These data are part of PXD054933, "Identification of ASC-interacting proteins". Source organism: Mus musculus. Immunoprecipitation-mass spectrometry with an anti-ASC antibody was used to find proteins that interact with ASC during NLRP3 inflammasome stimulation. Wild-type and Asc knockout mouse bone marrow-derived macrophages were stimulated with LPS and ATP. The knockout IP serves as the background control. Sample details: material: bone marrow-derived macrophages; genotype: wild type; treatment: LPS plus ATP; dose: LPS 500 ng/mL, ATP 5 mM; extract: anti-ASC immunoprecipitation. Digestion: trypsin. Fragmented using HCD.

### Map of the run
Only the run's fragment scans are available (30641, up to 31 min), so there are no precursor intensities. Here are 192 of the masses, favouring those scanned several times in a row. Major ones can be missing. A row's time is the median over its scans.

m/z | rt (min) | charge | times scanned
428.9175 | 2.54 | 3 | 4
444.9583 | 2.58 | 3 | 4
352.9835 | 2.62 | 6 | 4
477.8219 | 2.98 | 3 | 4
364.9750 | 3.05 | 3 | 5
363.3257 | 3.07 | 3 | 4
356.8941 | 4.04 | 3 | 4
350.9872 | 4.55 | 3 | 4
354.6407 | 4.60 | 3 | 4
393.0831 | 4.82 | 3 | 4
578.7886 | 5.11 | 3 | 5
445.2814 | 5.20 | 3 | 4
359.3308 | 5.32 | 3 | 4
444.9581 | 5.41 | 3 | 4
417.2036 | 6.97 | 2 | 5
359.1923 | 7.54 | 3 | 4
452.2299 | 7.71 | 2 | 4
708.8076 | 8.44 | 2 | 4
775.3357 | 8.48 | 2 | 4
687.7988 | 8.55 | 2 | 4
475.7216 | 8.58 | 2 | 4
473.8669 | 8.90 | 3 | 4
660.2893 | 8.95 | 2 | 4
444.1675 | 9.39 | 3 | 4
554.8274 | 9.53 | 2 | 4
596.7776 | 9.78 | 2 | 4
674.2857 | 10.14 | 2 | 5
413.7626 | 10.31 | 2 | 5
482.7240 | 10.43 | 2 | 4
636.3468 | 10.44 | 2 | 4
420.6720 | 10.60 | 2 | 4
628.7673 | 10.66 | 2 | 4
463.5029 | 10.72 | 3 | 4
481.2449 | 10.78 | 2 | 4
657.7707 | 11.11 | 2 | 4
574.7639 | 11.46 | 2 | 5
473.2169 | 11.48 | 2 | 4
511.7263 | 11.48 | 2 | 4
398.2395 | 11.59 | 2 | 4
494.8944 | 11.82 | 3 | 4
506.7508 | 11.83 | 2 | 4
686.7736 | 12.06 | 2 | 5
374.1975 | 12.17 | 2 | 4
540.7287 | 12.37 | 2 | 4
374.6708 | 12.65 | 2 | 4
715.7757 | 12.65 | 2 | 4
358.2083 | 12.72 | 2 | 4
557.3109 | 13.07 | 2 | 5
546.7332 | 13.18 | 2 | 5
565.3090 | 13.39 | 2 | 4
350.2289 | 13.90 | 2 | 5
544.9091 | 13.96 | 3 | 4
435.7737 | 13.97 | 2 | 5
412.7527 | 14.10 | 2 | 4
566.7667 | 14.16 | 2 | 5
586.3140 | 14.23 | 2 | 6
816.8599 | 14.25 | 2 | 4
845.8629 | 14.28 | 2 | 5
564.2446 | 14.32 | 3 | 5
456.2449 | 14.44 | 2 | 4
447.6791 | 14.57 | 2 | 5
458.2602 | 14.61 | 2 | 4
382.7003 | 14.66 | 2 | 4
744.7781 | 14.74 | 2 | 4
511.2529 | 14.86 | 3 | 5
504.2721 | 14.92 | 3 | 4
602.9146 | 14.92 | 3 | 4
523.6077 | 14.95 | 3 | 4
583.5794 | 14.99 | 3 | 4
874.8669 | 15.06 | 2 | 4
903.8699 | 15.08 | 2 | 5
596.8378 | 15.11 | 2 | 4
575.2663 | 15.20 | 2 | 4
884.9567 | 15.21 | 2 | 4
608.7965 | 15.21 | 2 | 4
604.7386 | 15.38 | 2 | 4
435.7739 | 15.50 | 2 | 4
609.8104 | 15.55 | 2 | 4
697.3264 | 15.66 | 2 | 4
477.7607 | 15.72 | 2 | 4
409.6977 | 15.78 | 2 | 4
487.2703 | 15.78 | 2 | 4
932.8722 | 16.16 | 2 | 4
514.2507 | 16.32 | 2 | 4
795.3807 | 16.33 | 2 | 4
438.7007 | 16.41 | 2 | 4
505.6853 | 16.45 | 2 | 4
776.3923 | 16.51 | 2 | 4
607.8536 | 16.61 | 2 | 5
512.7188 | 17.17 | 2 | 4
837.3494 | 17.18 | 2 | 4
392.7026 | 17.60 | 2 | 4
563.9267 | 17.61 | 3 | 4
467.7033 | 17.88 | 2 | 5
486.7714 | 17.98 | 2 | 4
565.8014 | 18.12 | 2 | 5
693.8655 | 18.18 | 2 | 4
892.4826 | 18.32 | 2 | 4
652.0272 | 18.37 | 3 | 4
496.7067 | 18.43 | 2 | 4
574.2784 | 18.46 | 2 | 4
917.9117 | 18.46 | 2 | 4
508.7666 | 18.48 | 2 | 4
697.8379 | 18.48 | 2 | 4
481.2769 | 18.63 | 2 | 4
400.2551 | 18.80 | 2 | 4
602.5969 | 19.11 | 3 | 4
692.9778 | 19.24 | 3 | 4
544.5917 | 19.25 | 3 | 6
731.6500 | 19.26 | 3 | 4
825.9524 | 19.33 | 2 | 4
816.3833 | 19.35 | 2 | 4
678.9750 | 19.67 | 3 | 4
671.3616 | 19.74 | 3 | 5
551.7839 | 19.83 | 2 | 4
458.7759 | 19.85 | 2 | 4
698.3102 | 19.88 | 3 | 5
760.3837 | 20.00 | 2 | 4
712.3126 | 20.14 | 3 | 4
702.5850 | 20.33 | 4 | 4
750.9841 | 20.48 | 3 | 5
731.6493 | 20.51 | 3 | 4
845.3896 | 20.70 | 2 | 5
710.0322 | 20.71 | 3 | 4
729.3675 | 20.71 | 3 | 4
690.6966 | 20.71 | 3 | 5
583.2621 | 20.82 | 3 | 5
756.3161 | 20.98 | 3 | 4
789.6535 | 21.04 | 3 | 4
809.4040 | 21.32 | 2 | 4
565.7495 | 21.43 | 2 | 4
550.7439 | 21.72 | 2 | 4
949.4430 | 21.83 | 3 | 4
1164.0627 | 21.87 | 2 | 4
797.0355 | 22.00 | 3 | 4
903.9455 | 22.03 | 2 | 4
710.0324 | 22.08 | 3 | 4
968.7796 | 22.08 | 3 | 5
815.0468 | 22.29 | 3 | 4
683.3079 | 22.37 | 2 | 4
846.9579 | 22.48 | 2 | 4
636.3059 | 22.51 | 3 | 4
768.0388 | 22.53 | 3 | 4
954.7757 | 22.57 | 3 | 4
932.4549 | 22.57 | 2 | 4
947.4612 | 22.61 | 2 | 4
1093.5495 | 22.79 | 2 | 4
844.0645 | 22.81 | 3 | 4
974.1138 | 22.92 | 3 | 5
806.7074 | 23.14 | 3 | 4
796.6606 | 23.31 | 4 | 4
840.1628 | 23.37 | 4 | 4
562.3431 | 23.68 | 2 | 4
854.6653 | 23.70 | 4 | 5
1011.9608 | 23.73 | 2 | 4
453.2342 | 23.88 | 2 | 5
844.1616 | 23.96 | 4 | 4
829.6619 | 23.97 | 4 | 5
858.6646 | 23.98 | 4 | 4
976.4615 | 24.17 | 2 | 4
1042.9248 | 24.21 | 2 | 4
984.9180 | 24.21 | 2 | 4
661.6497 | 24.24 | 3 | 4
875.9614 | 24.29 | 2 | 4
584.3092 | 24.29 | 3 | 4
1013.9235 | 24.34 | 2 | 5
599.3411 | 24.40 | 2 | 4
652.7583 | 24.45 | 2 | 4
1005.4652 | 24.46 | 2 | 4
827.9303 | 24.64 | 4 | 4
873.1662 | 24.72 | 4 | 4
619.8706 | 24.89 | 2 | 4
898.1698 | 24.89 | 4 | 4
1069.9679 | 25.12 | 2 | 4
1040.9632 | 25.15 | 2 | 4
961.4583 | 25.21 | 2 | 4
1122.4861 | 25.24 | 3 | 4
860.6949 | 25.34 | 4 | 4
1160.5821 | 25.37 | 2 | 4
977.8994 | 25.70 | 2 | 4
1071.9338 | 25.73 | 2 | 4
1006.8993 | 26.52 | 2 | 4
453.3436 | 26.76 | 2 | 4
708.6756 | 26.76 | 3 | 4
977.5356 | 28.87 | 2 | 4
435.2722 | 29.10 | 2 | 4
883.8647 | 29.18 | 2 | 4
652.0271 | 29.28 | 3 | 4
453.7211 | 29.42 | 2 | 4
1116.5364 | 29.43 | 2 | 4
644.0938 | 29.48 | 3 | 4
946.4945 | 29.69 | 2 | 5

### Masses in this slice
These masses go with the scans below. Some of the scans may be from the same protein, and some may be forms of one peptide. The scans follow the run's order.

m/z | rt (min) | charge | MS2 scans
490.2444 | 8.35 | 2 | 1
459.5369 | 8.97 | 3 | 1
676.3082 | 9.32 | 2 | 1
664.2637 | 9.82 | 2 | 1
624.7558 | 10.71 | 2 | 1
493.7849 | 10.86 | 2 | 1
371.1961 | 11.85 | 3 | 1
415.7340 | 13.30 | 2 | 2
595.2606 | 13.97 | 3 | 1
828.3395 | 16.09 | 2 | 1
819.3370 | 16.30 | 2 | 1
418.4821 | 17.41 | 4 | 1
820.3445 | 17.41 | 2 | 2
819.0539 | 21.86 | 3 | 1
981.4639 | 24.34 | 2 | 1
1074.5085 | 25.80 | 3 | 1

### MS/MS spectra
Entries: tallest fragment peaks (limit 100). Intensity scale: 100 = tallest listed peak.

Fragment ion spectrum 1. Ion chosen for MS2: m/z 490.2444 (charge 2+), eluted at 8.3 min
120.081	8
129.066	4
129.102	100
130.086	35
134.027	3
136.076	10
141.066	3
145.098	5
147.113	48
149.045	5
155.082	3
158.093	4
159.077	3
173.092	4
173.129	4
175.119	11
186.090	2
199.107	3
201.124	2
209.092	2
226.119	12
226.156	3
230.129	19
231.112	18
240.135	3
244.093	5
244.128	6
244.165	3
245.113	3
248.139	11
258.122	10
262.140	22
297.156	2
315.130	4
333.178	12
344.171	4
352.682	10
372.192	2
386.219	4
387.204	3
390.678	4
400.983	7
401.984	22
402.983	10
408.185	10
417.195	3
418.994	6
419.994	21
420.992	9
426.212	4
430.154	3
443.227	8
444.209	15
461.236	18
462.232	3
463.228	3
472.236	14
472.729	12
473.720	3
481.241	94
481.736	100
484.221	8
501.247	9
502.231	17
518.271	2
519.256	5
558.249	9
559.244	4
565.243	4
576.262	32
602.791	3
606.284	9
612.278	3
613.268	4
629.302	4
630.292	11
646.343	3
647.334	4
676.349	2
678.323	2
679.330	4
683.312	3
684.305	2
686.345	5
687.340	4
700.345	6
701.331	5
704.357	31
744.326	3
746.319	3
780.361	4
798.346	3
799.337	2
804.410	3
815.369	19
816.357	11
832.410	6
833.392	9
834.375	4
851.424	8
Peak identities: 147.11 (y1 +K), 262.14 (y2 +D), 333.18 (y3 +A), 461.24 (y4 +Q), 576.26 (y5 +D), 704.36 (y6 +K), 352.68 (y6++), 851.42 (y7 +F), 426.21 (y7++), 519.26 (b4), 417.20 (b7++ +QAD), 129.10 (y1-H2O), 130.09 (y1-NH3), 244.13 (y2-H2O), 245.11 (y2-NH3), 443.23 (y4-H2O), 444.21 (y4-NH3), 558.25 (y5-H2O), 686.35 (y6-H2O), 344.17 (y6-NH3++), 258.12 (b2-H2O), 386.22 (b3-H2O), 387.20 (b3-NH3), 501.25 (b4-H2O), 502.23 (b4-NH3), 629.30 (b5-H2O), 630.29 (b5-NH3), 700.35 (b6-H2O), 701.33 (b6-NH3), 815.37 (b7-H2O), 816.36 (b7-NH3), 408.19 (b7-H2O++), 248.14 (a2), 481.24 (parent-H2O++), 481.74 (parent-NH3++), 244.09 (int DQ), 315.13 (int DQA), 430.15 (int DQAD), 120.08 (immonium F)
Putative IDs:
1) QFKDQADK | 0.99

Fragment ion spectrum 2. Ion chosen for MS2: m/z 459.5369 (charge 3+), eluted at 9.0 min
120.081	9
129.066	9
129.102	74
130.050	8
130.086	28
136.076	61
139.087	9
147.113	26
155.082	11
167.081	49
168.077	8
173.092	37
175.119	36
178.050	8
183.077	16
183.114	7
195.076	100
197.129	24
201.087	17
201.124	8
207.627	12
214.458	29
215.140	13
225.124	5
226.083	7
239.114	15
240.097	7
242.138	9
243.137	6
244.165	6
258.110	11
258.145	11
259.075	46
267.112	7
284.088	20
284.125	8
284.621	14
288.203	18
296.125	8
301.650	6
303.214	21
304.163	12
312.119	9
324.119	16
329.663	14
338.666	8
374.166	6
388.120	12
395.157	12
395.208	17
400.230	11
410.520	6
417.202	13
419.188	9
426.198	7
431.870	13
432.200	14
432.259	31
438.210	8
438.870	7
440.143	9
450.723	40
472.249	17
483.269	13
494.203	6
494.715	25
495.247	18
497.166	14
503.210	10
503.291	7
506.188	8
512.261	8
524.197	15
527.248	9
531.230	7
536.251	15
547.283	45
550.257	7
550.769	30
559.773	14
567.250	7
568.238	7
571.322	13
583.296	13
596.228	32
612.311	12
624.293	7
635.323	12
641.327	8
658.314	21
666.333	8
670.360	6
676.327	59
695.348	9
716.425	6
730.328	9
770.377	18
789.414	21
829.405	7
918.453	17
Peak identities: 147.11 (y1 +K), 303.21 (y2 +R), 432.26 (y3 +E), 547.28 (y4 +D), 676.33 (y5 +E), 338.67 (y5++), 789.41 (y6 +L), 395.21 (y6++), 918.45 (y7 +E), 495.25 (y8++ +A), 550.77 (y9++ +E(-h2o)), 624.29 (y10++ +M(ox)), 388.12 (b3 +EM(ox)E(-h2o)), 129.10 (y1-H2O), 130.09 (y1-NH3), 207.63 (y3-H2O++), 658.31 (y5-H2O), 329.66 (y5-H2O++), 450.72 (y7-H2O++), 259.08 (b2-H2O), 324.12 (b3-CH4SO), 395.16 (b4-CH4SO), 524.20 (b5-CH4SO), 438.21 (parent-CH4SO+++), 312.12 (int E(-h2o)AE)
Putative IDs:
1) EM(ox)E(-h2o)AELEDERK | 0.75
2) E(-h2o)M(ox)EAELEDERK | 0.10
3) none of these | 0.15

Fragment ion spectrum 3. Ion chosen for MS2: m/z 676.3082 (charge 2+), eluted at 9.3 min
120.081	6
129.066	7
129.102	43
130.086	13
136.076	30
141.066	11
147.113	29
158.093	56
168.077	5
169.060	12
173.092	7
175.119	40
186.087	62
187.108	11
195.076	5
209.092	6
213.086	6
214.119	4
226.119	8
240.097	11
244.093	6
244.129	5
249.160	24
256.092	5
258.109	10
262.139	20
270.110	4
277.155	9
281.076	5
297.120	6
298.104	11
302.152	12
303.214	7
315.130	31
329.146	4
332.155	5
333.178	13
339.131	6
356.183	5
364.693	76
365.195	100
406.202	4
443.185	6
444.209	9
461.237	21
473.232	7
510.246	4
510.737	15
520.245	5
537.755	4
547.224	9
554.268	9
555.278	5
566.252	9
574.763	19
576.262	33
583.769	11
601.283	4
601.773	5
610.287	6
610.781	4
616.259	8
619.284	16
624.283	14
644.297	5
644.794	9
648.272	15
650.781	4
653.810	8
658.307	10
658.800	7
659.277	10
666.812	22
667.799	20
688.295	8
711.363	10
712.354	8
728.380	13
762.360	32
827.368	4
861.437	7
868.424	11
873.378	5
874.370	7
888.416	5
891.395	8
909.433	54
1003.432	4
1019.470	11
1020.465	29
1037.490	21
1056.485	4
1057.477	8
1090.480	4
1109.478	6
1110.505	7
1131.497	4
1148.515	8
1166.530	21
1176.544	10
Compared with scan 1, the neutral mass is about 372.13 Da heavier. The peaks in common include scan 1's y1, y2, y3, y4 and y5.
Peak identities: 147.11 (y1 +K), 262.14 (y2 +D), 333.18 (y3 +A), 461.24 (y4 +Q), 576.26 (y5 +D), 762.36 (y6 +K(cm)), 909.43 (y7 +F), 1037.49 (y8 +Q), 1166.53 (y9 +E), 583.77 (y9++), 619.28 (y10++ +A), 186.09 (b2 +NA), 315.13 (b3 +E), 443.19 (b4 +Q), 1090.48 (b9), 129.10 (y1-H2O), 130.09 (y1-NH3), 244.13 (y2-H2O), 444.21 (y4-NH3), 1019.47 (y8-H2O), 1020.47 (y8-NH3), 510.25 (y8-H2O++), 510.74 (y8-NH3++), 1148.52 (y9-H2O), 574.76 (y9-H2O++), 610.29 (y10-H2O++), 610.78 (y10-NH3++), 168.08 (b2-H2O), 169.06 (b2-NH3), 297.12 (b3-H2O), 298.10 (b3-NH3), 873.38 (b7-H2O), 158.09 (a2), 667.80 (parent-NH3++), 240.10 (int EQ-H2O), 244.09 (int DQ), 258.11 (int EQ), 329.15 (int AEQ), 120.08 (immonium F)
Putative IDs:
1) NAEQFK(cm)DQADK | 0.75
2) none of these | 0.25

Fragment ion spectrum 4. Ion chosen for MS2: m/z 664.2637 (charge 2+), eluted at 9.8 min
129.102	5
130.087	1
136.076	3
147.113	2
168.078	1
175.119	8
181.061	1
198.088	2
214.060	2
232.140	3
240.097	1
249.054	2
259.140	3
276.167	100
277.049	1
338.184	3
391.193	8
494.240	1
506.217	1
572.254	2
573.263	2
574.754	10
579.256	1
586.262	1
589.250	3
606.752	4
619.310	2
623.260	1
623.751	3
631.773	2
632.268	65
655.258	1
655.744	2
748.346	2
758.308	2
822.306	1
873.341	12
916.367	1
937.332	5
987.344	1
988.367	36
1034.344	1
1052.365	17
Peak identities: 175.12 (y1 +R), 276.17 (y2 +T), 391.19 (y3 +D), 506.22 (y4 +D), 619.31 (y5 +L), 748.35 (y6 +E), 606.75 (y9++ +C[+58.0055]M[+15.9949]R), 277.05 (b2 +DC[+58.0055]), 822.31 (b6), 937.33 (b7 +D), 1052.37 (b8 +D), 259.14 (y2-NH3), 574.75 (y9-CH4SO++), 758.31 (b6-CH4SO), 873.34 (b7-CH4SO), 988.37 (b8-CH4SO), 1034.34 (b8-H2O), 249.05 (a2), 632.27 (parent-CH4SO++), 655.26 (parent-H2O++)
Putative IDs:
1) DC[+58.0055]M[+15.9949]RELDDTR | 0.90

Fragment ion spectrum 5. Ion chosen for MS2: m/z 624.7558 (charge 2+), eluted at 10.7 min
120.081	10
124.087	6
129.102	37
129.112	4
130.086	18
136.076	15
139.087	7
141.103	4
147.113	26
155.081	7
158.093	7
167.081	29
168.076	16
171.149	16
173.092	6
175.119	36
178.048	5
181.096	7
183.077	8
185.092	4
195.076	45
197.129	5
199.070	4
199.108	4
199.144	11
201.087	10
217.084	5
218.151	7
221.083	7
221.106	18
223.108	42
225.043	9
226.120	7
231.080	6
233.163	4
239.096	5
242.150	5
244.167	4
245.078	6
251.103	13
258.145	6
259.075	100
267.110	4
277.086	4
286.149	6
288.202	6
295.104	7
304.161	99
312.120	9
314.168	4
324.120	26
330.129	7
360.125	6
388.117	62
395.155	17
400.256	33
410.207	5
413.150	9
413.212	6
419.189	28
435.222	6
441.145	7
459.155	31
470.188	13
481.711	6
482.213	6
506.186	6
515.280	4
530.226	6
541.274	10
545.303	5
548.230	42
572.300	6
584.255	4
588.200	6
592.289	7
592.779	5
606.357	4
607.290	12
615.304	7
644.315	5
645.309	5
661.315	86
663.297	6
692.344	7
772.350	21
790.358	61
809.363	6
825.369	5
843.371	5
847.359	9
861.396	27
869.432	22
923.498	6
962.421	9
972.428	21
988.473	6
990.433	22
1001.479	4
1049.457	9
Peak identities: 175.12 (y1 +R), 304.16 (y2 +E), 419.19 (y3 +D), 548.23 (y4 +E), 661.32 (y5 +L), 790.36 (y6 +E), 861.40 (y7 +A), 972.43 (y8 +E(-h2o)), 277.09 (b2 +EM(ox)), 388.12 (b3 +E(-h2o)), 459.16 (b4 +A), 588.20 (b5 +E), 158.09 (y1-NH3), 286.15 (y2-H2O), 530.23 (y4-H2O), 772.35 (y6-H2O), 259.08 (b2-H2O), 324.12 (b3-CH4SO), 395.16 (b4-CH4SO), 441.15 (b4-H2O), 360.13 (a3), 155.08 (int E(-h2o)A-CO), 173.09 (int AE-CO), 183.08 (int E(-h2o)A), 201.09 (int AE), 217.08 (int ED-CO), 245.08 (int ED), 312.12 (int E(-h2o)AE), 129.11 (immonium R)
Putative IDs:
1) EM(ox)E(-h2o)AELEDER | 0.65
2) E(-h2o)M(ox)EAELEDER | 0.25

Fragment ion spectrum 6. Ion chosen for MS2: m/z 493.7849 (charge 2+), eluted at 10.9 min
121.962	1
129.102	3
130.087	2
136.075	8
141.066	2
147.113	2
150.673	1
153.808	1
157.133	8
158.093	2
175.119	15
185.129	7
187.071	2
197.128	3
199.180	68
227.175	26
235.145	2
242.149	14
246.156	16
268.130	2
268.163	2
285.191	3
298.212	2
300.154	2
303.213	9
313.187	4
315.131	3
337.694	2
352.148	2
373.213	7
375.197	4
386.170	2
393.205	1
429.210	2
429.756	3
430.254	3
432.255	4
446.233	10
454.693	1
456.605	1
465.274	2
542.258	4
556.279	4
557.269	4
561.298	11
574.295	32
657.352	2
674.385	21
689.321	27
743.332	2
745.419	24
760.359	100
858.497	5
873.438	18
Peak identities: 175.12 (y1 +R), 303.21 (y2 +K), 432.26 (y3 +E), 561.30 (y4 +E), 674.39 (y5 +L), 337.69 (y5++), 745.42 (y6 +A), 373.21 (y6++), 858.50 (y7 +L), 429.76 (y7++), 465.27 (y8++ +A), 242.15 (b3 +GAL), 313.19 (b4 +A), 158.09 (y1-NH3), 657.35 (y5-NH3), 285.19 (a4), 298.21 (int LAL), 430.25 (y7++ M+1)
Putative IDs:
1) GALALEEKR | 0.99

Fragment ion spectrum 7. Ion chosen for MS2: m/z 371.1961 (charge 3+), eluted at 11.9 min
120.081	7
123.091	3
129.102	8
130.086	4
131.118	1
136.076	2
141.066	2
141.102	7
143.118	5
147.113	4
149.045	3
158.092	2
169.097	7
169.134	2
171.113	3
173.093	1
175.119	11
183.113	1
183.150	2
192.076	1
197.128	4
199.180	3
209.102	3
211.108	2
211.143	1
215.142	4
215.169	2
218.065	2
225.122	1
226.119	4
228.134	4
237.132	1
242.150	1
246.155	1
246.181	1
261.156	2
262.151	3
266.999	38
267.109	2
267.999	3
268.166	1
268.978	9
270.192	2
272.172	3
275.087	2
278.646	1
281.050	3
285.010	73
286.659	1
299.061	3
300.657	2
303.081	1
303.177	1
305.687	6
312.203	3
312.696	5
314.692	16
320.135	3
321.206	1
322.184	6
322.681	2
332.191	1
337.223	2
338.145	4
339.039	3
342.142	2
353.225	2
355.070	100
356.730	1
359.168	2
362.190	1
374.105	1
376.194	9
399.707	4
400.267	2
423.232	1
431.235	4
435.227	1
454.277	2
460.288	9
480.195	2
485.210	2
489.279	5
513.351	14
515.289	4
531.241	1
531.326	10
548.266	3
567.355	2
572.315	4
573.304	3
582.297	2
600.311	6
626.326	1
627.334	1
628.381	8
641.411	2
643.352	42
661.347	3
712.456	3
Peak identities: 147.11 (y1 +K), 261.16 (y2 +N), 332.19 (y3 +A), 548.27 (y5 +DT), 661.35 (y6 +I), 399.71 (y7++ +H), 435.23 (y8++ +A), 226.12 (b4++), 129.10 (y1-H2O), 130.09 (y1-NH3), 531.24 (y5-NH3), 643.35 (y6-H2O), 225.12 (b2-H2O), 215.14 (a2)
Putative IDs:
1) LEAHIDTANK | 0.80
2) none of these | 0.20

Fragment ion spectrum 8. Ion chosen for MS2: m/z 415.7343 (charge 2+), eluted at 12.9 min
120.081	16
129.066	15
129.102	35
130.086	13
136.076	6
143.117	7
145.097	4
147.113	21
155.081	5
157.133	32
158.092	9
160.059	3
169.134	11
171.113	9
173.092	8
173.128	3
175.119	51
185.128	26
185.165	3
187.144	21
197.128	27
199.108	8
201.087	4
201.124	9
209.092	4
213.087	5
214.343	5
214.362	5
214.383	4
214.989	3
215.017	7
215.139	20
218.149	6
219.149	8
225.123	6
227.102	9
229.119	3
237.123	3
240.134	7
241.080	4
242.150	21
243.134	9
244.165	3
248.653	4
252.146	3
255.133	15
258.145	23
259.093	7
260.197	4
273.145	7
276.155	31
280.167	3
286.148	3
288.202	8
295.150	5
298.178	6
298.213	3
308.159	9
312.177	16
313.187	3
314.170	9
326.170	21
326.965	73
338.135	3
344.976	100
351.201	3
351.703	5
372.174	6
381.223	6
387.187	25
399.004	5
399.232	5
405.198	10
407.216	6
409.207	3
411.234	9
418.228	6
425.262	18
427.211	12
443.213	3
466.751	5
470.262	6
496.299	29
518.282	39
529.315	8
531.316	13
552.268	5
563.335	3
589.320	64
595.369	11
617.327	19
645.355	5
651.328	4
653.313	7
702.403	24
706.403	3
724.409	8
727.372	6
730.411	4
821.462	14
Against scan 6, this peptide measures about 156.10 Da lighter. Recurring here: that scan's b3 and b4. Moved by the same mass: scan 6's y2 to 147.11 (y1 here), y3 to 276.16 (y2 here), y4 to 405.20 (y3 here), y5 to 518.28 (y4 here), y6 to 589.32 (y5 here).
Peak identities: 147.11 (y1 +K), 276.16 (y2 +E), 405.20 (y3 +E), 518.28 (y4 +L), 589.32 (y5 +A), 702.40 (y6 +L), 351.70 (y6++), 129.07 (b2 +GA), 242.15 (b3 +L), 313.19 (b4 +A), 129.10 (y1-H2O), 130.09 (y1-NH3), 258.15 (y2-H2O), 387.19 (y3-H2O), 298.21 (int LAL), 314.17 (int ALE), 372.17 (int LEE), 443.21 (int ALEE)
Putative IDs:
1) GALALEEK | 0.90
Further peaks fit a co-eluting peptide: TPVEPEVAIHR (3+, m/z 416.56): 175.12 (y1), 199.11 (b2), 298.18 (b3), 312.18 (y2), 425.26 (y3), 496.30 (y4), 595.37 (y5), 653.31 (b6), 724.41 (y6), 821.46 (y7)

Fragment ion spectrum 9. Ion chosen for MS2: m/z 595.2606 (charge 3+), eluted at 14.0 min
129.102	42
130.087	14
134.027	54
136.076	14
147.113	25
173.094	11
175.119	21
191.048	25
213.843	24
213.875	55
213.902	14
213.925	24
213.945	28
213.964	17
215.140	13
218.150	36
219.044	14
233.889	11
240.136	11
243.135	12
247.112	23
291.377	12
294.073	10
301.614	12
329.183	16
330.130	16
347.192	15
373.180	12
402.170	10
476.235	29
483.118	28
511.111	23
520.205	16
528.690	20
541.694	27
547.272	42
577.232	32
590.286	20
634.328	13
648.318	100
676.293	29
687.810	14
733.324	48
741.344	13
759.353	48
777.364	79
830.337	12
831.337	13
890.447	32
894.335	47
Peak identities: 147.11 (y1 +K), 218.15 (y2 +A), 347.19 (y3 +E), 476.24 (y4 +E), 547.27 (y5 +A), 648.32 (y6 +T), 777.36 (y7 +E), 890.45 (y8 +L), 520.21 (b4), 577.23 (b5 +G), 676.29 (b6 +V), 733.32 (b7 +G), 894.34 (b8 +C[+58.0055]), 129.10 (y1-H2O), 130.09 (y1-NH3), 329.18 (y3-H2O), 759.35 (y7-H2O), 830.34 (b8-CH4SO), 173.09 (int TA), 191.05 (int GC[+58.0055]-CO), 215.14 (int LE-CO), 219.04 (int GC[+58.0055]), 243.14 (int LE), 330.13 (int AEE), 831.34 (b8-CH4SO M+1)
Putative IDs:
1) KM[+15.9949]EDGVGC[+58.0055]LETAEEAK | 0.90

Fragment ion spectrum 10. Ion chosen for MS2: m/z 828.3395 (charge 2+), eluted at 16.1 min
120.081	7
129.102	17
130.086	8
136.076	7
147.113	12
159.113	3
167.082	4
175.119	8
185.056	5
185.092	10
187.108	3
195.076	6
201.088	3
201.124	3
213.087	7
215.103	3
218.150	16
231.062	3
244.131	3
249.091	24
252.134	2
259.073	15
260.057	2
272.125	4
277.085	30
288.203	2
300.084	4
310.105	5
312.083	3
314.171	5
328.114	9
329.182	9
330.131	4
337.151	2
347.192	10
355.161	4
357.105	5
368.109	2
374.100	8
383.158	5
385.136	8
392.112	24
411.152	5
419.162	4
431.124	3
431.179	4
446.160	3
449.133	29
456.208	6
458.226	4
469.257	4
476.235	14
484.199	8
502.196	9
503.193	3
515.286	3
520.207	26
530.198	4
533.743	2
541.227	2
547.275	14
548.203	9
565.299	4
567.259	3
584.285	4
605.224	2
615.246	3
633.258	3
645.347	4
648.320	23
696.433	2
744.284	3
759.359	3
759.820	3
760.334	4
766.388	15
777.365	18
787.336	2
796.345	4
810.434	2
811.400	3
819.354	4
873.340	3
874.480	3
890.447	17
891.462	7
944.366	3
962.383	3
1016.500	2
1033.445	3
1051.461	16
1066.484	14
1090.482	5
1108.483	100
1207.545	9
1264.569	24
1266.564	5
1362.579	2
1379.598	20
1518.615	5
Relative to scan 9, the neutral mass is about 128.10 Da lighter. Recurring here: that scan's y1, y2, y3, y4, y5, y6, y7 and y8. Moved by the same mass: that scan's b4 to 392.11 (b3 here), b5 to 449.13 (b4 here), b6 to 548.20 (b5 here), b7 to 605.22 (b6 here).
Peak identities: 147.11 (y1 +K), 218.15 (y2 +A), 347.19 (y3 +E), 476.24 (y4 +E), 547.28 (y5 +A), 648.32 (y6 +T), 777.37 (y7 +E), 890.45 (y8 +L), 1051.46 (y9 +C[+58.0055]), 1108.48 (y10 +G), 1207.55 (y11 +V), 1264.57 (y12 +G), 1379.60 (y13 +D), 277.09 (b2 +M[+15.9949]E), 392.11 (b3 +D), 449.13 (b4 +G), 548.20 (b5 +V), 605.22 (b6 +G), 129.10 (y1-H2O), 130.09 (y1-NH3), 201.12 (y2-NH3), 329.18 (y3-H2O), 458.23 (y4-H2O), 759.36 (y7-H2O), 760.33 (y7-NH3), 1033.45 (y9-H2O), 1090.48 (y10-H2O), 1362.58 (y13-NH3), 213.09 (b2-CH4SO), 259.07 (b2-H2O), 328.11 (b3-CH4SO), 374.10 (b3-H2O), 385.14 (b4-CH4SO), 431.12 (b4-H2O), 541.23 (b6-CH4SO), 944.37 (b9-CH4SO), 249.09 (a2), 520.21 (a5), 796.35 (parent-CH4SO++), 201.09 (int AE), 272.13 (int DGV), 330.13 (int AEE), 431.18 (int ETAE)
Putative IDs:
1) M[+15.9949]EDGVGC[+58.0055]LETAEEAK | 0.90

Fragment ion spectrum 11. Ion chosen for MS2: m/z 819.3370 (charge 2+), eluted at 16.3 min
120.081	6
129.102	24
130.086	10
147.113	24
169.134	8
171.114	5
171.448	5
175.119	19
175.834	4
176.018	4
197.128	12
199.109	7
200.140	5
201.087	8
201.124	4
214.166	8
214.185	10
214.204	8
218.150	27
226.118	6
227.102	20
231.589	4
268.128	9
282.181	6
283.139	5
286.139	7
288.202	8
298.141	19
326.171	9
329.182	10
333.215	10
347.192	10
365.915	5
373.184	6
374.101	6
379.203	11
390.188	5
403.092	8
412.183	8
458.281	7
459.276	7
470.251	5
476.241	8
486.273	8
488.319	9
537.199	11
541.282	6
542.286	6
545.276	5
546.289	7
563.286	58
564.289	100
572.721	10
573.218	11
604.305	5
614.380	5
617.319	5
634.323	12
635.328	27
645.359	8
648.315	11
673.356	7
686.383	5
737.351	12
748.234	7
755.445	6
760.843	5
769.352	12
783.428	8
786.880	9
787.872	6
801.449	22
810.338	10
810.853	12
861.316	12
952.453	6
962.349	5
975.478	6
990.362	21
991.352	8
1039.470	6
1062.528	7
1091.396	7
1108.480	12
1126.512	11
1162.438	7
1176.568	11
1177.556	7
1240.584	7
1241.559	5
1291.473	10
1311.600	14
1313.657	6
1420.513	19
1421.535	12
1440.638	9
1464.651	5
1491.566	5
Peak identities: 147.11 (y1 +K), 218.15 (y2 +A), 347.19 (y3 +E), 476.24 (y4 +E), 648.32 (y6 +TA), 1108.48 (y10), 374.10 (b3 +M[+15.9949]E[-18.0106]D), 748.23 (b7), 861.32 (b8 +L), 990.36 (b9 +E), 1091.40 (b10 +T), 1162.44 (b11 +A), 1291.47 (b12 +E), 1420.51 (b13 +E), 1491.57 (b14 +A), 129.10 (y1-H2O), 130.09 (y1-NH3), 200.14 (y2-H2O), 201.12 (y2-NH3), 329.18 (y3-H2O), 810.34 (parent-H2O++)
Putative IDs:
1) M[+15.9949]E[-18.0106]DGVGC[+58.0055]LETAEEAK | 0.25
2) M[+15.9949]ED[-18.0106]GVGC[+58.0055]LETAEEAK | 0.15
3) none of these | 0.60

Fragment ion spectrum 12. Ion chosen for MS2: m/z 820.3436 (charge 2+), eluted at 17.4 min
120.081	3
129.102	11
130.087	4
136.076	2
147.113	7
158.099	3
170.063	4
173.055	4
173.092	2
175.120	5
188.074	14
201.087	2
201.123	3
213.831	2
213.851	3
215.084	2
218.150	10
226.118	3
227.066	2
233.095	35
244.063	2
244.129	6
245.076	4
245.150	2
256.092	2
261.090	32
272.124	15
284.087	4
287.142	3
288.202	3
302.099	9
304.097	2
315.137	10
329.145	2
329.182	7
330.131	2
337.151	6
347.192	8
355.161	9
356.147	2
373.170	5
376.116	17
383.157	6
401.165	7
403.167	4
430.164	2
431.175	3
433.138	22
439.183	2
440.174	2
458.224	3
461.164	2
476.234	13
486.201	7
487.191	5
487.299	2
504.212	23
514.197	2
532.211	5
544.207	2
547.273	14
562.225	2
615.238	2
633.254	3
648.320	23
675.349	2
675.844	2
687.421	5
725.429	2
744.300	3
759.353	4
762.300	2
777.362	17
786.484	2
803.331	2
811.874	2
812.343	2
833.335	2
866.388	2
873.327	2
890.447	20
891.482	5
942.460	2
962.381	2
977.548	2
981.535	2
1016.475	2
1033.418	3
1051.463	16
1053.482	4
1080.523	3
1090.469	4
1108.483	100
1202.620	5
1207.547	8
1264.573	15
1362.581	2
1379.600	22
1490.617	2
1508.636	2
Relative to scan 10, this peptide measures about 15.99 Da lighter. Recurring here: scan 10's y6, y7, y8, y9, y10, y11, y12 and y13. Shifted by that mass: that scan's b2 to 261.09, b3 to 376.12, b4 to 433.14, b5 to 532.21.
Peak identities: 147.11 (y1 +K), 218.15 (y2 +A), 347.19 (y3 +E), 476.23 (y4 +E), 547.27 (y5 +A), 648.32 (y6 +T), 777.36 (y7 +E), 890.45 (y8 +L), 1051.46 (y9 +C[+58.0055]), 1108.48 (y10 +G), 1207.55 (y11 +V), 1264.57 (y12 +G), 1379.60 (y13 +D), 1508.64 (y14 +E), 261.09 (b2 +ME), 376.12 (b3 +D), 433.14 (b4 +G), 532.21 (b5 +V), 129.10 (y1-H2O), 130.09 (y1-NH3), 201.12 (y2-NH3), 329.18 (y3-H2O), 458.22 (y4-H2O), 759.35 (y7-H2O), 1090.47 (y10-H2O), 1362.58 (y13-NH3), 514.20 (b5-H2O), 233.10 (a2), 504.21 (a5), 173.06 (int DG), 173.09 (int TA), 201.09 (int AE), 227.07 (int ED-H2O), 245.08 (int ED), 272.12 (int DGV), 284.09 (int EDG-H2O), 302.10 (int EDG), 329.15 (int DGVG), 330.13 (int AEE), 401.17 (int EDGV), 431.18 (int ETAE)
Putative IDs:
1) MEDGVGC[+58.0055]LETAEEAK | 0.90

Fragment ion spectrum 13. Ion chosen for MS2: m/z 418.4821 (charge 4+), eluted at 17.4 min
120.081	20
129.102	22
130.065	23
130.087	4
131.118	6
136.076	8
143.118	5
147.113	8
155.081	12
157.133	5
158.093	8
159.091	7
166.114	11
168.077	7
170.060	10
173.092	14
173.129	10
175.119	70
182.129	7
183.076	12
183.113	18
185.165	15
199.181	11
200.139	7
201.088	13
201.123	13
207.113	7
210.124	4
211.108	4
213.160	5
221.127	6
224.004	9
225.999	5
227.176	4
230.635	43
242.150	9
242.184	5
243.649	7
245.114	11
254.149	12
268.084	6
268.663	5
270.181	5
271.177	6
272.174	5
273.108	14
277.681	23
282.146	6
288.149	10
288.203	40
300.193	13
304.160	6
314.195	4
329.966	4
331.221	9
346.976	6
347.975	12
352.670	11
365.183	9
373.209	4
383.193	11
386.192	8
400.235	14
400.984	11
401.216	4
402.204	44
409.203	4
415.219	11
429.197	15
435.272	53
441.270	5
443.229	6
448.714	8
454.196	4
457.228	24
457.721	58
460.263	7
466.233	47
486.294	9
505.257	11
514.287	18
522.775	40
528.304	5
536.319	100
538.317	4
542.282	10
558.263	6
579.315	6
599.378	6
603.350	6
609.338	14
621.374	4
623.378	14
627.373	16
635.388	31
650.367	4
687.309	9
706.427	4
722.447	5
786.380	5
Peak identities: 175.12 (y1 +R), 331.22 (y2 +R), 166.11 (y2++), 460.26 (y3 +E), 230.64 (y3++), 288.15 (y4++ +D), 352.67 (y5++ +E), 402.20 (y6++ +V), 466.23 (y7++ +Q), 522.78 (y8++ +L), 579.32 (y9++ +L), 300.19 (b2 +LK(cm)), 415.22 (b3 +D), 514.29 (b4 +V), 627.37 (b5 +L), 158.09 (y1-NH3), 558.26 (y4-NH3), 687.31 (y5-NH3), 786.38 (y6-NH3), 457.23 (y7-H2O++), 457.72 (y7-NH3++), 722.45 (b6-H2O), 486.29 (a4), 599.38 (a5), 441.27 (int DVLL)
Putative IDs:
1) LK(cm)DVLLQVEDERR | 0.70
2) none of these | 0.30

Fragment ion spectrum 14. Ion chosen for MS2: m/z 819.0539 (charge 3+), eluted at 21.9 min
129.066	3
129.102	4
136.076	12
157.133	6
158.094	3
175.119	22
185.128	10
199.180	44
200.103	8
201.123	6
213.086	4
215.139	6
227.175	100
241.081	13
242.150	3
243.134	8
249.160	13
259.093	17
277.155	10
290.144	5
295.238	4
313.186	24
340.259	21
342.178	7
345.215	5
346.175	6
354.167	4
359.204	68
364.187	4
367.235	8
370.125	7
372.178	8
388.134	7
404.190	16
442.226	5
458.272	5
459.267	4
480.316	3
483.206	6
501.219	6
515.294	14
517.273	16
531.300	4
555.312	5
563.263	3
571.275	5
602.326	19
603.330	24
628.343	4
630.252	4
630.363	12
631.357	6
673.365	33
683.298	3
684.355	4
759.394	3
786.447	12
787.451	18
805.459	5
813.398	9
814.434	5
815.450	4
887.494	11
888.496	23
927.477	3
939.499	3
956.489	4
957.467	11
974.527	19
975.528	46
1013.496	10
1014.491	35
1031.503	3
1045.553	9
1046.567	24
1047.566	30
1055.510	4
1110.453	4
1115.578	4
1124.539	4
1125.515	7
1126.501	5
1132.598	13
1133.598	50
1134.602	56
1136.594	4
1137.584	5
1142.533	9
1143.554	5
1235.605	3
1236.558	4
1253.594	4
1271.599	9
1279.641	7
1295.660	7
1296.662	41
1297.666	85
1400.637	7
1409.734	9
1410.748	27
Peak identities: 175.12 (y1 +R), 290.14 (y2 +D), 404.19 (y3 +N), 517.27 (y4 +I), 630.36 (y5 +L), 759.39 (y6 +E), 957.47 (y8 +N(-nh3)T), 1014.49 (y9 +G), 1142.53 (y10 +Q), 1271.60 (y11 +E), 1400.64 (y12 +E), 185.13 (b2 +IA), 313.19 (b3 +Q), 555.31 (b5 +LE), 684.36 (b6 +E), 813.40 (b7 +E), 1055.51 (b9 +LE), 158.09 (y1-NH3), 1124.54 (y10-H2O), 1125.52 (y10-NH3), 563.26 (y10-NH3++), 1253.59 (y11-H2O), 157.13 (a2)
Putative IDs:
1) IAQLEEELEEEQGN(-nh3)TELINDR | 0.55
2) IAQLEEELEEEQ(-nh3)GNTELINDR | 0.15
3) none of these | 0.30

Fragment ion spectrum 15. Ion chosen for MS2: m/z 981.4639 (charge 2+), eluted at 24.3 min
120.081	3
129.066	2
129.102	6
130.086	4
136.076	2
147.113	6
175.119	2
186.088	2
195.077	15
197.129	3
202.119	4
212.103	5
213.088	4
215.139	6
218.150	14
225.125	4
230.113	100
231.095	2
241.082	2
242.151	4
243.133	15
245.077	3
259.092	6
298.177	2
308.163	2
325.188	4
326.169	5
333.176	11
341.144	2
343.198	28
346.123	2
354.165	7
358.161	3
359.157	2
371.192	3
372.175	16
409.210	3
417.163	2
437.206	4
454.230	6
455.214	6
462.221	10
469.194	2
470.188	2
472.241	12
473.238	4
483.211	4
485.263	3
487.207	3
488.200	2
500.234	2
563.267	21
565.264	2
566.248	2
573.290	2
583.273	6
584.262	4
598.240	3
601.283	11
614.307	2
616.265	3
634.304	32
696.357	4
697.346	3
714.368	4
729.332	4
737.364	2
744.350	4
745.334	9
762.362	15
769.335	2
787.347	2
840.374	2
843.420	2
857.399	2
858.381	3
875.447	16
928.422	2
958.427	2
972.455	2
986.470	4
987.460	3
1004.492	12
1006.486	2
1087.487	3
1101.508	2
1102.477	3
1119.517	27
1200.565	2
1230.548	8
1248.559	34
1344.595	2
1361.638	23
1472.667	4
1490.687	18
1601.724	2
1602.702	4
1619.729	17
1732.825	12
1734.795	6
Peak identities: 147.11 (y1 +K), 218.15 (y2 +A), 333.18 (y3 +D), 462.22 (y4 +E), 563.27 (y5 +T), 634.30 (y6 +A), 762.36 (y7 +Q), 875.45 (y8 +L), 1004.49 (y9 +E), 1119.52 (y10 +D), 1248.56 (y11 +E), 1361.64 (y12 +L), 1490.69 (y13 +E), 1619.73 (y14 +E), 1732.83 (y15 +L), 230.11 (b2 +TQ), 343.20 (b3 +L), 472.24 (b4 +E), 601.28 (b5 +E), 714.37 (b6 +L), 1087.49 (b9 +EDE), 1200.57 (b10 +L), 129.10 (y1-H2O), 130.09 (y1-NH3), 744.35 (y7-H2O), 745.33 (y7-NH3), 986.47 (y9-H2O), 987.46 (y9-NH3), 1101.51 (y10-H2O), 1230.55 (y11-H2O), 616.27 (y11-NH3++), 1472.67 (y13-H2O), 1601.72 (y14-H2O), 1602.70 (y14-NH3), 212.10 (b2-H2O), 213.09 (b2-NH3), 325.19 (b3-H2O), 326.17 (b3-NH3), 454.23 (b4-H2O), 455.21 (b4-NH3), 583.27 (b5-H2O), 584.26 (b5-NH3), 696.36 (b6-H2O), 697.35 (b6-NH3), 202.12 (a2), 573.29 (a5), 972.46 (parent-H2O++), 215.14 (int LE-CO), 225.13 (int LE-H2O), 241.08 (int EE-H2O), 242.15 (int QL), 243.13 (int LE), 245.08 (int ED), 259.09 (int EE), 346.12 (int TED), 354.17 (int LEE-H2O), 358.16 (int LED), 371.19 (int QLE), 372.18 (int LEE), 417.16 (int ATED), 485.26 (int LEEL), 487.21 (int ELED), 500.23 (int QLEE)
Putative IDs:
1) TQLEELEDELQATEDAK | 0.99

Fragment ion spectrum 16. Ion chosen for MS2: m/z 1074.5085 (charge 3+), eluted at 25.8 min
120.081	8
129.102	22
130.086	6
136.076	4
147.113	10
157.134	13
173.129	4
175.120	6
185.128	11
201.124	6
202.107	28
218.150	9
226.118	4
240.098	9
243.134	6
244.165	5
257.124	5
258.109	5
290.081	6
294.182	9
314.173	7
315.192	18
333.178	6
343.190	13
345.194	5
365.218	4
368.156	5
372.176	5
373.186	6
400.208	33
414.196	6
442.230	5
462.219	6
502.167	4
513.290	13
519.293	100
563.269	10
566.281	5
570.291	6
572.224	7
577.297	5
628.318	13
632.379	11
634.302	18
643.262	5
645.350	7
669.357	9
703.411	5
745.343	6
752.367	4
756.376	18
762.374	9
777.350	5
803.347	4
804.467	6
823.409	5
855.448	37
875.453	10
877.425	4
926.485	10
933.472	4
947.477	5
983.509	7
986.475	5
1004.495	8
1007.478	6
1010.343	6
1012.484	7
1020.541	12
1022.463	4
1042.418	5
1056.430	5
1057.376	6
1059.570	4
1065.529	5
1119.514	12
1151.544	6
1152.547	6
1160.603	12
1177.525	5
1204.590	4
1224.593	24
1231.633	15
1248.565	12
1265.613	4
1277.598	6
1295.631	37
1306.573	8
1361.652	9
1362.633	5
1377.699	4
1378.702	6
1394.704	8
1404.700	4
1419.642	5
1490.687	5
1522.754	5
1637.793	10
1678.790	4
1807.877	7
Peak identities: 147.11 (y1 +K), 218.15 (y2 +A), 333.18 (y3 +D), 462.22 (y4 +E), 563.27 (y5 +T), 634.30 (y6 +A), 762.37 (y7 +Q), 875.45 (y8 +L), 1004.50 (y9 +E), 1119.51 (y10 +D), 1248.57 (y11 +E), 1490.69 (y13 +EL), 185.13 (b2 +AL), 314.17 (b3 +E), 442.23 (b4 +Q), 570.29 (b5 +Q), 669.36 (b6 +V), 1361.65 (b11), 745.34 (b12++ +Q), 129.10 (y1-H2O), 130.09 (y1-NH3), 201.12 (y2-NH3), 986.48 (y9-H2O), 1065.53 (y18-H2O++), 157.13 (a2), 372.18 (int LEE)
Putative IDs:
1) ALEQQVEEM(ox)K(cm)TQLEELEDELQATEDAK | 0.35
2) none of these | 0.65

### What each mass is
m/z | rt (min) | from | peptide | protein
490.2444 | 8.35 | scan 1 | QFKDQADK | Myh9
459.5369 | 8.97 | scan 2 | EM(ox)E(-h2o)AELEDERK (site uncertain) | Myh9
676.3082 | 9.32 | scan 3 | NAEQFK(cm)DQADK (uncertain) | Myh9, if the peptide is right
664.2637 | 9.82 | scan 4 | DC[+58.0055]M[+15.9949]RELDDTR | Myh9
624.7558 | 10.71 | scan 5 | EM(ox)E(-h2o)AELEDER (site uncertain) | Myh9
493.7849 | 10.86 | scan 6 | GALALEEKR | Myh9
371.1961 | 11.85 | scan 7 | LEAHIDTANK (uncertain) | Myh9, if the peptide is right
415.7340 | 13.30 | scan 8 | GALALEEK | Myh9
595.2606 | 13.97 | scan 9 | KM[+15.9949]EDGVGC[+58.0055]LETAEEAK | Myh9
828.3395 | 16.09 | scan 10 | M[+15.9949]EDGVGC[+58.0055]LETAEEAK | Myh9
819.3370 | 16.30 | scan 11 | M[+15.9949]E[-18.0106]DGVGC[+58.0055]LETAEEAK (only a guess) | Myh9, if the peptide is right
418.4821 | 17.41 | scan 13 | LK(cm)DVLLQVEDERR (uncertain) | Myh9, if the peptide is right
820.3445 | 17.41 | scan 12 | MEDGVGC[+58.0055]LETAEEAK | Myh9
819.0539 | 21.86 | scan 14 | IAQLEEELEEEQGN(-nh3)TELINDR (uncertain) | Myh9, if the peptide is right
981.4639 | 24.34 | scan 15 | TQLEELEDELQATEDAK | Myh9 (or a close relative)
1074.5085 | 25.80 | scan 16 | ALEQQVEEM(ox)K(cm)TQLEELEDELQATEDAK (only a guess) | Myh9, if the peptide is right

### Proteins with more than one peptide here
- Scans 1, 2, 4, 5, 6, 8, 9, 10, 12 and 15: 9 peptides of Myosin-9 (Myh9, Q8VDD5). These scans cover residues 1372-1387, 1539-1555, 1593-1603, 1649-1658, 1717-1725 and 1860-1867 of its 1960 residues. 1 of the peptides could also come from a close relative. Scans 3, 7, 11, 13, 14 and 16 may belong here too.